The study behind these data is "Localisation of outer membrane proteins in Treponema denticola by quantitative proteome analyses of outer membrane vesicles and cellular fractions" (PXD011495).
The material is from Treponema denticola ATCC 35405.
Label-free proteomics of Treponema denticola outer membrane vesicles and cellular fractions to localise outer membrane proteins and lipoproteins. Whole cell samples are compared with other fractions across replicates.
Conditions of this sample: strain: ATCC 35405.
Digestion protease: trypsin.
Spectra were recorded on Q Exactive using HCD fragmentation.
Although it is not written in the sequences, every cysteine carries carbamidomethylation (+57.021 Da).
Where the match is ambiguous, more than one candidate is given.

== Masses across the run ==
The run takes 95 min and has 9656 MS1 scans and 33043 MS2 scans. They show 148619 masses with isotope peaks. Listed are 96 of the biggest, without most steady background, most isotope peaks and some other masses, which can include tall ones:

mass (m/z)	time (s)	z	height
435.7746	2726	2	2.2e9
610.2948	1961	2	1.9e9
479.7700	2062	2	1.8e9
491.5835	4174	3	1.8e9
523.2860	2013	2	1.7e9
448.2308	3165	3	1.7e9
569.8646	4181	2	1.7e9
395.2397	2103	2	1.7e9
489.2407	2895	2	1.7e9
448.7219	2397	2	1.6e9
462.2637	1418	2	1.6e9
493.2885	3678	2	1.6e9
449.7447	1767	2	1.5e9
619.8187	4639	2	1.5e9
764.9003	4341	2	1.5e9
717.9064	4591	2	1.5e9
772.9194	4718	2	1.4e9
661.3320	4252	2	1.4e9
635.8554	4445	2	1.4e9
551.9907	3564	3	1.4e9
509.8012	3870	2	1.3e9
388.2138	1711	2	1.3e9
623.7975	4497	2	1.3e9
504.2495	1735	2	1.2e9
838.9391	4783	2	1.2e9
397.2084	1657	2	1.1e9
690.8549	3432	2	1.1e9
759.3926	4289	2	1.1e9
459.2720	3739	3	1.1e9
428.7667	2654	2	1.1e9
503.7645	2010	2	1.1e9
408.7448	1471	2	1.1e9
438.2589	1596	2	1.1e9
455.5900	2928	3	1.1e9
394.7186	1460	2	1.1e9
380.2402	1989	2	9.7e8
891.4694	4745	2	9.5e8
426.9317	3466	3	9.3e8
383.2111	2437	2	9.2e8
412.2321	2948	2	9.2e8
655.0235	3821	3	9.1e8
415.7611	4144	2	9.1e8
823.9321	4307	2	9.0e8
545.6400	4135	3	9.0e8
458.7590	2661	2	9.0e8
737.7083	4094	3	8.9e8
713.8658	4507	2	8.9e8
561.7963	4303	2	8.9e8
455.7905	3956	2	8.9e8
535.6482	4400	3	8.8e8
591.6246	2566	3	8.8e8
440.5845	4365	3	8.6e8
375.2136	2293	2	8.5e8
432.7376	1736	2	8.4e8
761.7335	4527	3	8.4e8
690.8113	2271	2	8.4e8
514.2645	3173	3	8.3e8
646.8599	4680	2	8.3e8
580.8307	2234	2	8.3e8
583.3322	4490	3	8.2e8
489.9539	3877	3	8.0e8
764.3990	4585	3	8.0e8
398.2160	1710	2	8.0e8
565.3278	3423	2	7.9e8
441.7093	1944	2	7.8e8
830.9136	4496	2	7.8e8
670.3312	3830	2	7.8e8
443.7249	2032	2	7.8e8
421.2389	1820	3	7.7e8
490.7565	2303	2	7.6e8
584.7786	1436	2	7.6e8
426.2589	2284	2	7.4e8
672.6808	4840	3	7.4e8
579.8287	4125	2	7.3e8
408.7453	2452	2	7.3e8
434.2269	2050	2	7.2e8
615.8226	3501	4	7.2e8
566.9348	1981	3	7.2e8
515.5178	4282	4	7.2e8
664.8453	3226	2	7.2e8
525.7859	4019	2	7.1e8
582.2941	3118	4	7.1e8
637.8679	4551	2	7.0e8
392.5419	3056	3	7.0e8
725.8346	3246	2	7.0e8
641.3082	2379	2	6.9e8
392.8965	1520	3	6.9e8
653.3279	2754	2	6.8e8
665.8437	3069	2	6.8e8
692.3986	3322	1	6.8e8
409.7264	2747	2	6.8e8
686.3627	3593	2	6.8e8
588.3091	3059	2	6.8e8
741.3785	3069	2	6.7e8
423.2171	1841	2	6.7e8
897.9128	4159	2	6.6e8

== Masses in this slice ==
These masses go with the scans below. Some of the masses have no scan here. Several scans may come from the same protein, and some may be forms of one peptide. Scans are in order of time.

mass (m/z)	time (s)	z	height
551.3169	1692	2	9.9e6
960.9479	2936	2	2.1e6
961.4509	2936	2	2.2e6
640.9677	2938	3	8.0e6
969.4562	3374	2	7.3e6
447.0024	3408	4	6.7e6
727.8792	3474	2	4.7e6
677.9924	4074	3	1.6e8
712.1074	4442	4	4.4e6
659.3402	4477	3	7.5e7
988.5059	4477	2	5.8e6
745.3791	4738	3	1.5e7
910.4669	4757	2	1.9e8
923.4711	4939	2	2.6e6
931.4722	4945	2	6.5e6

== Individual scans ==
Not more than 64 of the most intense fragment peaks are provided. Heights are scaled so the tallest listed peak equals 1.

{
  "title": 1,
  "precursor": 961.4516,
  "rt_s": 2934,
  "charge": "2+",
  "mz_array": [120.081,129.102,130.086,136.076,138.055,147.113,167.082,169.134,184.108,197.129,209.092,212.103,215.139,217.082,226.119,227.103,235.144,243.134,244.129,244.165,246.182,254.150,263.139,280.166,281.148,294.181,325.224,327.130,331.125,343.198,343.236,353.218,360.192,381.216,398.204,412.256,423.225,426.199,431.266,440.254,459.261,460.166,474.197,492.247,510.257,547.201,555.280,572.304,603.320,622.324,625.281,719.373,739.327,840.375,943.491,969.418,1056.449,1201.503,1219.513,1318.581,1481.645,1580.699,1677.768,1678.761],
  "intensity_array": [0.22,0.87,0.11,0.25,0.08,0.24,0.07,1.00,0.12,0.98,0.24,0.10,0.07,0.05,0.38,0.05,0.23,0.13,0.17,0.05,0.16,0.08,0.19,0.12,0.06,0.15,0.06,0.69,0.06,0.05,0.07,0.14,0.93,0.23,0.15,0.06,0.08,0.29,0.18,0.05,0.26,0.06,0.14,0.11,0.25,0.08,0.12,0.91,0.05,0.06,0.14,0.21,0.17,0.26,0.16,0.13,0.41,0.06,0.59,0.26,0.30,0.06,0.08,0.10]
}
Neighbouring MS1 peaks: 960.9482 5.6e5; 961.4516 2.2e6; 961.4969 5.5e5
Assignment: DKPVYVYSETNDESFK as its M+1 isotope
Confidence: very strong, 99%
Alternatives: none in contention
Fragment assignments: imm(F) 120.081, y1-18 129.102, y1-17 130.086, imm(Y) 136.076, y1 147.113, b2-18 226.119, b2-17 227.103, b2 244.129, y2 294.181, int. KPV 325.224, int. TND 331.125, int. PVY 360.192, y3 381.216, a4 412.256, b4-17 423.225, b4 440.254, int. PVYV 459.261, int. ETND 460.166, y4-18 492.247, y4 510.257, b5 603.320, int. PVYVY 622.324, y5 625.281, y6 739.327, y7 840.375, y8 969.418, y9 1056.449, y10-18 1201.503, y10 1219.513, y11 1318.581, y12 1481.645, y14 1677.768, y14 M+1 1678.761

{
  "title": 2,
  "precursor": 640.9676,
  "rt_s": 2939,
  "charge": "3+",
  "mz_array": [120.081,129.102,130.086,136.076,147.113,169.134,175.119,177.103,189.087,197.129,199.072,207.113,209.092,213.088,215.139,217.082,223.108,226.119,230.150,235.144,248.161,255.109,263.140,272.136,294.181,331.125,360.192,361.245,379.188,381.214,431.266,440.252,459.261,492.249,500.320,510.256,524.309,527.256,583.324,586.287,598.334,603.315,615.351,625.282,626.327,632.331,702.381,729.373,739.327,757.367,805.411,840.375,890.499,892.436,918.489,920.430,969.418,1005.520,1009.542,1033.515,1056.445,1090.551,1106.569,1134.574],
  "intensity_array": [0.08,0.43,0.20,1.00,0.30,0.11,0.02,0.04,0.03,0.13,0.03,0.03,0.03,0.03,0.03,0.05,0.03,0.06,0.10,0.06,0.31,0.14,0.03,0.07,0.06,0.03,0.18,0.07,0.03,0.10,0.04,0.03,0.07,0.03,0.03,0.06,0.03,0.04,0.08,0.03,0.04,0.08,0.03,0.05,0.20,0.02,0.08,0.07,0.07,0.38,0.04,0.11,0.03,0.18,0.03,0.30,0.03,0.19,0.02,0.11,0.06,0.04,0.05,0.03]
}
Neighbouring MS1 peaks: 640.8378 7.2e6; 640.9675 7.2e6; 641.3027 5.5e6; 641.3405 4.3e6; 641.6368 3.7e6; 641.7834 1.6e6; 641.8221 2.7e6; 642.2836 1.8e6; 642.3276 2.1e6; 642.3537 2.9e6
Assignment: DKPVYVYSETNDESFK
Confidence: very strong, 99%
Alternatives: none in contention
Fragment assignments: imm(F) 120.081, y1-18 129.102, y1-17 130.086, imm(Y) 136.076, y1 147.113, b2-18 226.119, y2 294.181, int. TND 331.125, int. PVY 360.192, y3 381.214, b4 440.252, int. PVYV 459.261, y4-18 492.249, y4 510.256, b5-17 586.287, b5 603.315, y5 625.282, b6 702.381, y6 739.327, y7 840.375, y8 969.418, y9 1056.445
Likely co-fragmented peptide: DRPSAVMYLTK, charge 2, m/z 640.84; its peaks: y2 248.161, b2 272.136, y3 361.245, y4 524.309, b5 527.256, b6 626.327, b7 757.367, b8 920.430, y9 1009.542, b9 1033.515

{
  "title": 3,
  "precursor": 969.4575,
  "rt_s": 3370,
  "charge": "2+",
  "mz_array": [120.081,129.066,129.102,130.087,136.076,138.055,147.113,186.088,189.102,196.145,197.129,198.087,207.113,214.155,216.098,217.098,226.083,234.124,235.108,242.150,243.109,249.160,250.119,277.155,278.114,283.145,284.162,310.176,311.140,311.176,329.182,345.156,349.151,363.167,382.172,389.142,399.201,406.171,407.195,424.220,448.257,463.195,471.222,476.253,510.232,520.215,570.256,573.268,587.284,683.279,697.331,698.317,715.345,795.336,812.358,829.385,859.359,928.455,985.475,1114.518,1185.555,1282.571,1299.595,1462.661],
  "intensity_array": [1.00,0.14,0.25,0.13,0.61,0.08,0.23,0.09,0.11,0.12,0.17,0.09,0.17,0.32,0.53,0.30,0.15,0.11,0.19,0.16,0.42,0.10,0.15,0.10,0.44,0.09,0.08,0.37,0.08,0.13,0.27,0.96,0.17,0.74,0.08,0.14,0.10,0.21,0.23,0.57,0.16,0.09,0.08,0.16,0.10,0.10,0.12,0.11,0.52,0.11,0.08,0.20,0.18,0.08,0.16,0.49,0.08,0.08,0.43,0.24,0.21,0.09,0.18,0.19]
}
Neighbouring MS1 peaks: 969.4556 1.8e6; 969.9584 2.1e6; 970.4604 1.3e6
Assignment: FSQIYNAEGVNQYNYK
Confidence: very strong, 99%
Alternatives: none in contention
Fragment assignments: imm(F) 120.081, y1-18 129.102, y1-17 130.087, imm(Y) 136.076, y1 147.113, int. NA 186.088, int. SQ-18 198.087, a2 207.113, int. QI-28 214.155, int. SQ 216.098, b2-18 217.098, b2 235.108, int. QI 242.150, int. NQ 243.109, int. IY-28 249.160, int. YN-28 250.119, int. IY 277.155, int. YN 278.114, y2 310.176, int. SQI 329.182, b3-18 345.156, int. YNA 349.151, b3 363.167, int. GVNQ 399.201, int. NQY 406.171, y3-17 407.195, y3 424.220, a4 448.257, b4 476.253, int. NQYN 520.215, y4-17 570.256, y4 587.284, y5-17 698.317, y5 715.345, y6-17 812.358, y6 829.385, y7 928.455, y8 985.475, y9 1114.518, y10 1185.555, y11-17 1282.571, y11 1299.595, y12 1462.661

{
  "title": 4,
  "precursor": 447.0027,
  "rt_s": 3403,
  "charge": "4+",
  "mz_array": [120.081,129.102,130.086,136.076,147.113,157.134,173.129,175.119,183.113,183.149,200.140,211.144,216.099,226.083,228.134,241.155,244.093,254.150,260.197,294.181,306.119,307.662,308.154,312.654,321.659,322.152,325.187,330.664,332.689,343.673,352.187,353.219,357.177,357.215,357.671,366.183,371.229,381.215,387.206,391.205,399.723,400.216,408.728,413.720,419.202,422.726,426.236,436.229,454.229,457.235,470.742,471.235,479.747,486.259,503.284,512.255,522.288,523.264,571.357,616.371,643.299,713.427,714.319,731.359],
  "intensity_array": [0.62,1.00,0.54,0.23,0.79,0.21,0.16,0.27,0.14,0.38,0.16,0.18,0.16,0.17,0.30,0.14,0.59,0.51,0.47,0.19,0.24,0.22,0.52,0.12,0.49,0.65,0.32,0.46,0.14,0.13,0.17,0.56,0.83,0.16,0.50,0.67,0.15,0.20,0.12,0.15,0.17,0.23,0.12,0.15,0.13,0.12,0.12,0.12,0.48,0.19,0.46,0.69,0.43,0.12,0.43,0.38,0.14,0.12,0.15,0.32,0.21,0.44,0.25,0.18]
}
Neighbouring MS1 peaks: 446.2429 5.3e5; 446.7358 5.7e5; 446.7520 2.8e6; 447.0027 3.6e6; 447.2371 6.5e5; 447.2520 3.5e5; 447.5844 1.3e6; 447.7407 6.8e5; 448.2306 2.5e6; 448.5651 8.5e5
Assignment: QGHLSHAINIPLNEIK as its M+1 isotope
Confidence: very strong, 99%
Alternatives: none in contention
Fragment assignments: y1-18 129.102, y1-17 130.086, y1 147.113, int. IP-28 183.149, int. IN-28 200.140, int. IP 211.144, int. NE-28 216.099, int. NE-18 226.083, int. IN 228.134, int. NE 244.093, y2 260.197, b3-17 306.119, b6-18(2+) 321.659, b6-17(2+) 322.152, int. NIP 325.187, b6(2+) 330.664, b7-18(2+) 357.177, y6(2+) 357.215, b7-17(2+) 357.671, b7(2+) 366.183, y3-18 371.229, b8-18(2+) 413.720, b4-17 419.202, b8(2+) 422.726, b4 436.229, int. PLNE 454.229, b9-18(2+) 470.742, b9-17(2+) 471.235, b9(2+) 479.747, y4-17 486.259, y4 503.284, b5 523.264, y5 616.371, b6-17 643.299, y6 713.427, b7 731.359

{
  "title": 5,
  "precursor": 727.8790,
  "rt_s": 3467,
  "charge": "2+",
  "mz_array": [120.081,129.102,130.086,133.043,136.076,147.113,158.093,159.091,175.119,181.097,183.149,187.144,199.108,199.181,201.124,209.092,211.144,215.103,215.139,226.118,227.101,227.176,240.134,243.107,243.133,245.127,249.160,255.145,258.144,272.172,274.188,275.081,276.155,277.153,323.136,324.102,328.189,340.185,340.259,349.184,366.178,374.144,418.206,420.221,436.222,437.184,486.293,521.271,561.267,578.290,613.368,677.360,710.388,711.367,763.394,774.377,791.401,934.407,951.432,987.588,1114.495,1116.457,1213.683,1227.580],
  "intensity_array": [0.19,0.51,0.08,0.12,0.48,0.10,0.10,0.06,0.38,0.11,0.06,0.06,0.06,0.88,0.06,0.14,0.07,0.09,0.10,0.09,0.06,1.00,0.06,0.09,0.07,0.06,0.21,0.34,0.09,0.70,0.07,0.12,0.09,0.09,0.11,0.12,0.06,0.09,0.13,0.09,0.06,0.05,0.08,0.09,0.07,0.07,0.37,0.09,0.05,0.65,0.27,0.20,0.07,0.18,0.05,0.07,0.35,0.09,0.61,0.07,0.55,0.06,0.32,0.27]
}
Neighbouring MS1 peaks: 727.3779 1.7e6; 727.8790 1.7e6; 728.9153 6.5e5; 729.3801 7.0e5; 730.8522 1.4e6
Assignment: LLLYCNVGTASSR as its M+1 isotope
Confidence: very strong, 99%
Alternatives: none in contention
Fragment assignments: imm(C(cam)) 133.043, imm(Y) 136.076, y1-17 158.093, y1 175.119, a2 199.181, b2 227.176, int. VGT-18 240.134, y2-17 245.127, int. LY-28 249.160, int. VGT 258.144, int. CN 275.081, int. LY 277.153, int. YC 324.102, b3 340.259, y3 349.184, y4 420.221, int. LYC 437.184, y5 521.271, y6-17 561.267, y6 578.290, y7 677.360, y8-17 774.377, y8 791.401, y9-17 934.407, y9 951.432, y10 1114.495, y11 1227.580

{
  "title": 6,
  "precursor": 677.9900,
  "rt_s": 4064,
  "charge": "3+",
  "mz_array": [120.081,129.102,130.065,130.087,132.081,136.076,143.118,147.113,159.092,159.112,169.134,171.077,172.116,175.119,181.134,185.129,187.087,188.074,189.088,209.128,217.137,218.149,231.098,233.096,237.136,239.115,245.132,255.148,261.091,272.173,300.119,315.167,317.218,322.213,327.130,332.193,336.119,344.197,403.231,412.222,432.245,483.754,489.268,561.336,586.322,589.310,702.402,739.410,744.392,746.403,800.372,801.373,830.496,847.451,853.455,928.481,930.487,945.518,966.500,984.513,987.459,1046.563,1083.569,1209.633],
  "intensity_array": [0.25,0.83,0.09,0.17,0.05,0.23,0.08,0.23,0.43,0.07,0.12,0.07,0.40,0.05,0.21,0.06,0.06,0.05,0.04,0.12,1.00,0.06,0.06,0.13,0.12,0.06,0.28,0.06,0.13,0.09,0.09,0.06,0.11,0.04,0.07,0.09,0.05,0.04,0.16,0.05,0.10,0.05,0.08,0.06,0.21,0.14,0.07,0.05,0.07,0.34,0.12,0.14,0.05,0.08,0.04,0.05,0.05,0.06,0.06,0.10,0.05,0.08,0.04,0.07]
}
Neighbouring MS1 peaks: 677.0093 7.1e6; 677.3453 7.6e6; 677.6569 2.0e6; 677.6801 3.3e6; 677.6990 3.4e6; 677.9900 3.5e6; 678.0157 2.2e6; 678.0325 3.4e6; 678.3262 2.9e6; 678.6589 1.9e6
Assignment: no peptide assigned

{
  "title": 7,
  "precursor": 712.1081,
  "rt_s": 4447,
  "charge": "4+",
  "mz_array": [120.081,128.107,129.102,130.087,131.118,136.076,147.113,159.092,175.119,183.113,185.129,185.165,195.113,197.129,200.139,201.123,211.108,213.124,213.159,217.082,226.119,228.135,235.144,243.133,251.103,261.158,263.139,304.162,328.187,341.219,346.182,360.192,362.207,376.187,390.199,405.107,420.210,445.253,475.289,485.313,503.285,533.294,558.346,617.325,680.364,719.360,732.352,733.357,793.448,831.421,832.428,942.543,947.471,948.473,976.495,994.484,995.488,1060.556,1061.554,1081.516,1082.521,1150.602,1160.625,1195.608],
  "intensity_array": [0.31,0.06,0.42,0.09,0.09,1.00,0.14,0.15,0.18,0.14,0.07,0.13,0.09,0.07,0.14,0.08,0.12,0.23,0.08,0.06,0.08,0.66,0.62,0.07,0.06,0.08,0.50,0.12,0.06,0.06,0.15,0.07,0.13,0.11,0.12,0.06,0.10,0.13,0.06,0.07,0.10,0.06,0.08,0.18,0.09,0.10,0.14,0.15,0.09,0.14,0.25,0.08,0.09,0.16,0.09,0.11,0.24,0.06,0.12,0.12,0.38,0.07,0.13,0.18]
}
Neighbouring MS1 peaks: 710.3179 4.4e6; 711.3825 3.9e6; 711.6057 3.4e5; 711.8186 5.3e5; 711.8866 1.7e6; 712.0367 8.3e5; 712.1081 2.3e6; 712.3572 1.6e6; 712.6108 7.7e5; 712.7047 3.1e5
Assignment: DKPVYVYSETNDESFKAAEILVGNR as its M+1 isotope
Confidence: moderate, 65%
Alternatives: DKPVYVYSETN(+0.98)DESFKAAEILVGNR (very weak, 15%); something unlisted (very weak, 20%)
Deamidation and a 13C precursor both add about 1 Da.
Fragment assignments under the best match: imm(F) 120.081, imm(Y) 136.076, y1 175.119, b2-18 226.119, y3 346.182, int. PVY 360.192, int. VYV 362.207, y4 445.253, y5 558.346, y9 942.543, b9 1081.516, b9 M+1 1082.521

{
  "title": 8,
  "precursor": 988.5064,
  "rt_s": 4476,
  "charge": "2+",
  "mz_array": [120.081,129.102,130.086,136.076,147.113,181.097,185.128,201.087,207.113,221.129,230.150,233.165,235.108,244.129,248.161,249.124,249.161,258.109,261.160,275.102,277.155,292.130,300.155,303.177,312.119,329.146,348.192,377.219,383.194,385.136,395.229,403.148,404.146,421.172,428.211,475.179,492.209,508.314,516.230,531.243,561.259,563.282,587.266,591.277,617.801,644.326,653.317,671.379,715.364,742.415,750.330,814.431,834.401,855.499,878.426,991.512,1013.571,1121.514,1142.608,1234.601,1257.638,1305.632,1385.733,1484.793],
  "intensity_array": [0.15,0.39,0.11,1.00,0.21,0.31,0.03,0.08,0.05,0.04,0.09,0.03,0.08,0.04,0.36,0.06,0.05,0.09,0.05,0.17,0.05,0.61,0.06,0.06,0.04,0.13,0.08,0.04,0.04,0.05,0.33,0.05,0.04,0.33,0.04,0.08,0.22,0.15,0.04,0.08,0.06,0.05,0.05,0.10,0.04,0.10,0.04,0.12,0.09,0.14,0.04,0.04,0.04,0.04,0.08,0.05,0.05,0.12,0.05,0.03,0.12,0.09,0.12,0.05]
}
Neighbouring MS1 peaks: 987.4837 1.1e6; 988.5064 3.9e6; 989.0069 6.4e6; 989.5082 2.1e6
Assignment: YQEAVKDESAIAYLFTK
Confidence: very strong, 99%
Alternatives: none in contention
Fragment assignments: imm(F) 120.081, y1-18 129.102, y1-17 130.086, imm(Y) 136.076, y1 147.113, int. AI 185.128, int. EA 201.087, int. AY-28 207.113, int. FT-28 221.129, y2-18 230.150, int. LF-28 233.165, int. AY 235.108, int. KD 244.129, y2 248.161, int. FT 249.124, int. YL-28 249.161, int. QE 258.109, int. LF 261.160, b2-17 275.102, int. YL 277.155, b2 292.130, int. EAV 300.155, int. QEA 329.146, int. IAY 348.192, y3-18 377.219, y3 395.229, int. DESA 403.148, b3-17 404.146, b3 421.172, int. QEAV 428.211, b4-17 475.179, b4 492.209, y4 508.314, b10(2+) 561.259, a5 563.282, b5 591.277, b11(2+) 617.801, b12(2+) 653.317, y5 671.379, y6 742.415, b7 834.401, y7 855.499, y9 1013.571, b10 1121.514, y10 1142.608, b11 1234.601, y11 1257.638, b12 1305.632, y12 1385.733, y13 1484.793

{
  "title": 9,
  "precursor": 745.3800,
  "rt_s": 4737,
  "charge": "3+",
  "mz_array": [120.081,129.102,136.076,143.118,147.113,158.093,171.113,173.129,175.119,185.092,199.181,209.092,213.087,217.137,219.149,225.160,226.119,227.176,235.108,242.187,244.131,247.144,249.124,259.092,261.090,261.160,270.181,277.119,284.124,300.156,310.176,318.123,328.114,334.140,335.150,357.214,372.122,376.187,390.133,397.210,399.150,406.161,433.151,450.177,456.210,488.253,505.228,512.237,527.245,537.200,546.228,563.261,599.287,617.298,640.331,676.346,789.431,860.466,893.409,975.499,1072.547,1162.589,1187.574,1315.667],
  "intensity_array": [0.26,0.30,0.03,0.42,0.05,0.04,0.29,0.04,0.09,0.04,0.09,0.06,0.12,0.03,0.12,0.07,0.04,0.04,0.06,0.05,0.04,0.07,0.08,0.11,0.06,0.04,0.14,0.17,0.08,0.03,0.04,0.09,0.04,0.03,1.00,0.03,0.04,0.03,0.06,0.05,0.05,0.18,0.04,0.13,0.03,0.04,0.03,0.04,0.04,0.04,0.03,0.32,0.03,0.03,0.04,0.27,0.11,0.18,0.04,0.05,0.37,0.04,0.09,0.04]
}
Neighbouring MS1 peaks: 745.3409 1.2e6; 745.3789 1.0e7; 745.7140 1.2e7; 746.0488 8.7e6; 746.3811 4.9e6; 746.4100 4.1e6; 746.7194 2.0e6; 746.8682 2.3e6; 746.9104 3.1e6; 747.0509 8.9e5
Assignment: GIVFEEMLKDPDALILDCR
Confidence: very strong, 99%
Alternatives: none in contention
Fragment assignments: imm(F) 120.081, a2 143.118, y1-17 158.093, b2 171.113, y1 175.119, int. DP-28 185.092, int. LI-28 199.181, int. DP 213.087, int. VF-28 219.149, int. LI 227.176, a3 242.187, int. KD 244.131, int. VF 247.144, int. FE-28 249.124, int. EE 259.092, int. EM 261.090, b3 270.181, int. FE 277.119, int. PDA 284.124, int. DAL 300.156, y2-17 318.123, int. DPD 328.114, y2 335.150, int. LKD 357.214, int. EEM-18 372.122, int. VFE 376.187, int. EEM 390.133, int. PDAL 397.210, int. DPDA 399.150, int. FEE 406.161, y3-17 433.151, y3 450.177, int. KDPD 456.210, y8(2+) 488.253, int. VFEE 505.228, int. FEEM 537.200, y4 563.261, y5 676.346, y6 789.431, y7 860.466, y8 975.499, y9 1072.547, b10 1162.589, y10 1187.574, y11 1315.667

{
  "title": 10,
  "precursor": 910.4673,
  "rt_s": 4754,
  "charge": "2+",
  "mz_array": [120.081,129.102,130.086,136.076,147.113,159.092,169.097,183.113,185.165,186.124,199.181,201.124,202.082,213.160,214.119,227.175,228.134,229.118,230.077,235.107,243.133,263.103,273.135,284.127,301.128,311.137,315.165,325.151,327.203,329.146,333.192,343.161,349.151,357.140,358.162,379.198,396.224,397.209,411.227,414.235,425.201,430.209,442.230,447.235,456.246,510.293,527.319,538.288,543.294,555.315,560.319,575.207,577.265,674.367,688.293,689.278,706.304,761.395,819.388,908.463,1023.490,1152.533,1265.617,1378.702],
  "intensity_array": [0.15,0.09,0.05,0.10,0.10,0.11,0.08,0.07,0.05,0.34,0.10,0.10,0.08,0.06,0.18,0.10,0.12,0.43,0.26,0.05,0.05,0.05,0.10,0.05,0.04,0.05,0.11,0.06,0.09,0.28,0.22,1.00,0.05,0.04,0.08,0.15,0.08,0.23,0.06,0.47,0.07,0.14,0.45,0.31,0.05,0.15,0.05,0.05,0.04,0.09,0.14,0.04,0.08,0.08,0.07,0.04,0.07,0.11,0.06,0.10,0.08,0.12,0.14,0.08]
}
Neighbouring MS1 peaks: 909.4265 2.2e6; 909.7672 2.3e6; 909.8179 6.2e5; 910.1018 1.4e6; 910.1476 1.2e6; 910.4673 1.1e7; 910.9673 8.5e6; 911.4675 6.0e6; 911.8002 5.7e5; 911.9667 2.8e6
Assignment: LDNVIIEDFSNLNWK
Confidence: very strong, 99%
Alternatives: none in contention
Fragment assignments: imm(F) 120.081, y1-18 129.102, y1-17 130.086, y1 147.113, imm(W) 159.092, int. VI-28 185.165, int. NV-28 186.124, int. II-28 199.181, a2 201.124, int. SN 202.082, int. VI 213.160, int. NV 214.119, int. II 227.175, int. NL 228.134, b2 229.118, int. DN 230.077, int. FS 235.107, int. IE 243.133, int. DF 263.103, int. NW-28 273.135, int. NW 301.128, a3 315.165, b3-18 325.151, int. NVI 327.203, int. DNV 329.146, y2 333.192, b3 343.161, int. FSN 349.151, int. IED 358.162, a4 414.235, b4-17 425.201, y3-17 430.209, b4 442.230, y3 447.235, a5 527.319, b5-17 538.288, y4-17 543.294, b5 555.315, y4 560.319, y5 674.367, y6 761.395, y7 908.463, y8 1023.490, y9 1152.533, y10 1265.617, y11 1378.702

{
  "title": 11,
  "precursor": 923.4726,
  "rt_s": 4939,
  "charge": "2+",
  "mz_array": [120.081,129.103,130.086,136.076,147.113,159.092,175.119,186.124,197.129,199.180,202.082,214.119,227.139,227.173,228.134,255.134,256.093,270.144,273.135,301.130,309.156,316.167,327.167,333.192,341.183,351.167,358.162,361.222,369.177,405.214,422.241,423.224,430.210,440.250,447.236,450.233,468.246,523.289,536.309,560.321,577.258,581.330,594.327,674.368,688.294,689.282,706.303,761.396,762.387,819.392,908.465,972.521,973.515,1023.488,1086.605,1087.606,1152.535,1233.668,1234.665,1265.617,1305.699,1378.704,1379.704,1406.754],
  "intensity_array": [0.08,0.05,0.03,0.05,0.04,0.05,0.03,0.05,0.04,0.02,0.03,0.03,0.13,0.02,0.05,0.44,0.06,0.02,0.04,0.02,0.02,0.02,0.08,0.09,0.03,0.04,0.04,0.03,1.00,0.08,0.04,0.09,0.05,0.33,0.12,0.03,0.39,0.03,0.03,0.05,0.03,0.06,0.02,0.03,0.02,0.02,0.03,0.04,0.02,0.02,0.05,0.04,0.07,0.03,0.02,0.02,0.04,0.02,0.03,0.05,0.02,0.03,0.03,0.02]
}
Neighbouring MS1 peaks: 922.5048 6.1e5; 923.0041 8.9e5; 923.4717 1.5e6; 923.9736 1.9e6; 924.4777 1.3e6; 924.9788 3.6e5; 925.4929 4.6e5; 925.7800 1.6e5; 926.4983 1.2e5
Against scan 10, the neutral mass is about 26.01 Da heavier. Shared peaks include that scan's y4, y5, y6, y7, y8, y9, y10 and y11. Shifted by that mass: scan 10's b2 to 255.134, b3 to 369.177, b4 to 468.246, b5 to 581.330.
Assignment: (+26.02)-LDNVIIEDFSNLNWK
Confidence: strong, 90%
Alternatives: none in contention
Fragment assignments: imm(F) 120.081, y1-18 129.103, y1-17 130.086, y1 147.113, imm(W) 159.092, int. NV-28 186.124, int. II-28 199.180, int. SN 202.082, int. NV 214.119, a2 227.139, int. II 227.173, int. NL 228.134, b2 255.134, int. NW-28 273.135, int. NW 301.130, y2-17 316.167, y2 333.192, a3 341.183, b3-18 351.167, int. IED 358.162, b3 369.177, y3-17 430.210, a4 440.250, y3 447.236, b4-18 450.233, b4 468.246, y4 560.321, b5 581.330, y5 674.368, y6 761.396, y7 908.465, y8 1023.488, y9 1152.535, y10 1265.617, y11 1378.704, y11 M+1 1379.704

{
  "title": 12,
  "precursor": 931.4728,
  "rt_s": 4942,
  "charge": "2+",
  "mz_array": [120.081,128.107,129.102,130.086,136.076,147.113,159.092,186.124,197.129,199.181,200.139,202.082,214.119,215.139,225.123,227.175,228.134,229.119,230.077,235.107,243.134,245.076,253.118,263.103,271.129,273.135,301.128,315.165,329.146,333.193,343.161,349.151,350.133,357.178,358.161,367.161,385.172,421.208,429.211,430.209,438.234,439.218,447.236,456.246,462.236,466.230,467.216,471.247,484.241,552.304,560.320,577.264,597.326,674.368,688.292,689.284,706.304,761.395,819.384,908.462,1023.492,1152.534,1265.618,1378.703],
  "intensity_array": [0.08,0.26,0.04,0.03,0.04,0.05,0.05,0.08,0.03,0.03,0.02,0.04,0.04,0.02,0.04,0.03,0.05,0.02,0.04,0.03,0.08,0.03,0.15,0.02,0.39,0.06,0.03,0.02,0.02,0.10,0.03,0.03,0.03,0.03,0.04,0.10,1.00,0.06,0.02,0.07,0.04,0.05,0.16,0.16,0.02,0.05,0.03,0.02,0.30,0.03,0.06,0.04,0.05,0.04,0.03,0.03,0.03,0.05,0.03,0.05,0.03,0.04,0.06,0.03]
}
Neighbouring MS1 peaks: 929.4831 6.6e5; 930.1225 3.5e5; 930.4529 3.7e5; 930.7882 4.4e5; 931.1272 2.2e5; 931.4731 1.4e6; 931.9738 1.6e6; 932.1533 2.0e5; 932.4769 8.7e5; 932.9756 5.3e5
Relative to scan 10, the neutral mass is about 42.01 Da heavier. Shared peaks include that scan's y4, y5, y6, y7, y8, y9, y10 and y11. Shifted by that mass: scan 10's b2 to 271.129, b3 to 385.172, b4 to 484.241, b5 to 597.326.
Assignment: (+42.01)-LDNVIIEDFSNLNWK
Confidence: moderate, 75%
Alternatives: something unlisted (very weak, 25%)
Fragment assignments: imm(F) 120.081, a1 128.107, y1-18 129.102, y1-17 130.086, y1 147.113, imm(W) 159.092, int. NV-28 186.124, int. II-28 199.181, int. NL-28 200.139, int. SN 202.082, int. NV 214.119, int. II 227.175, int. NL 228.134, int. DN 230.077, int. FS 235.107, a2 243.134, int. ED 245.076, b2-18 253.118, int. DF 263.103, b2 271.129, int. NW-28 273.135, int. NW 301.128, int. SNL 315.165, int. DNV 329.146, y2 333.193, int. FSN 349.151, int. DFS 350.133, a3 357.178, int. IED 358.161, b3-18 367.161, b3 385.172, int. SNLN 429.211, y3-17 430.209, y3 447.236, a4 456.246, int. FSNL 462.236, b4-18 466.230, b4-17 467.216, int. IIED 471.247, b4 484.241, y4 560.320, b5 597.326, y5 674.368, y6 761.395, y7 908.462, y8 1023.492, y9 1152.534, y10 1265.618, y11 1378.703

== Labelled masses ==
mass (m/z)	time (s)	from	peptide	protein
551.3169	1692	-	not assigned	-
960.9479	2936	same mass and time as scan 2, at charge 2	DKPVYVYSETNDESFK	Rhodanese-like domain protein (Q73PG0)
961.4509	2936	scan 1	DKPVYVYSETNDESFK as its M+1 isotope	Rhodanese-like domain protein (Q73PG0)
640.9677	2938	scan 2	DKPVYVYSETNDESFK	Rhodanese-like domain protein (Q73PG0)
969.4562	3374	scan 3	FSQIYNAEGVNQYNYK	Rhodanese-like domain protein (Q73PG0)
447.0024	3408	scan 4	QGHLSHAINIPLNEIK as its M+1 isotope	Rhodanese-like domain protein (Q73PG0)
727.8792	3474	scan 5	LLLYCNVGTASSR as its M+1 isotope	Rhodanese-like domain protein (Q73PG0)
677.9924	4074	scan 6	not assigned	-
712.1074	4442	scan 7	DKPVYVYSETNDESFKAAEILVGNR as its M+1 isotope (uncertain)	Rhodanese-like domain protein (Q73PG0), if the peptide is right
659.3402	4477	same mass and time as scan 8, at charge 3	YQEAVKDESAIAYLFTK	Oligopeptide/dipeptide ABC transporter, peptide-binding protein (Q73N82)
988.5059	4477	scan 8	YQEAVKDESAIAYLFTK	Oligopeptide/dipeptide ABC transporter, peptide-binding protein (Q73N82)
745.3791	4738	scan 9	GIVFEEMLKDPDALILDCR	Rhodanese-like domain protein (Q73PG0)
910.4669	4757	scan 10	LDNVIIEDFSNLNWK	Oligopeptide/dipeptide ABC transporter, peptide-binding protein (Q73N82)
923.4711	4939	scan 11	(+26.02)-LDNVIIEDFSNLNWK	Oligopeptide/dipeptide ABC transporter, peptide-binding protein (Q73N82)
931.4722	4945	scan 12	(+42.01)-LDNVIIEDFSNLNWK (uncertain)	Oligopeptide/dipeptide ABC transporter, peptide-binding protein (Q73N82), if the peptide is right

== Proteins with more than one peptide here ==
- Scans 1, 2, 3, 4, 5 and 9: 5 peptides of Rhodanese-like domain protein (TDE_0839, Q73PG0). These scans cover residues 59-74, 85-100, 110-125, 134-152 and 187-199 of its 235 residues. Scan 7 may belong here too.
- Scans 8, 10 and 11: 2 peptides of Oligopeptide/dipeptide ABC transporter, peptide-binding protein (TDE_1273, Q73N82). These scans cover residues 484-500 and 510-524 of its 531 residues. Scan 12 may belong here too.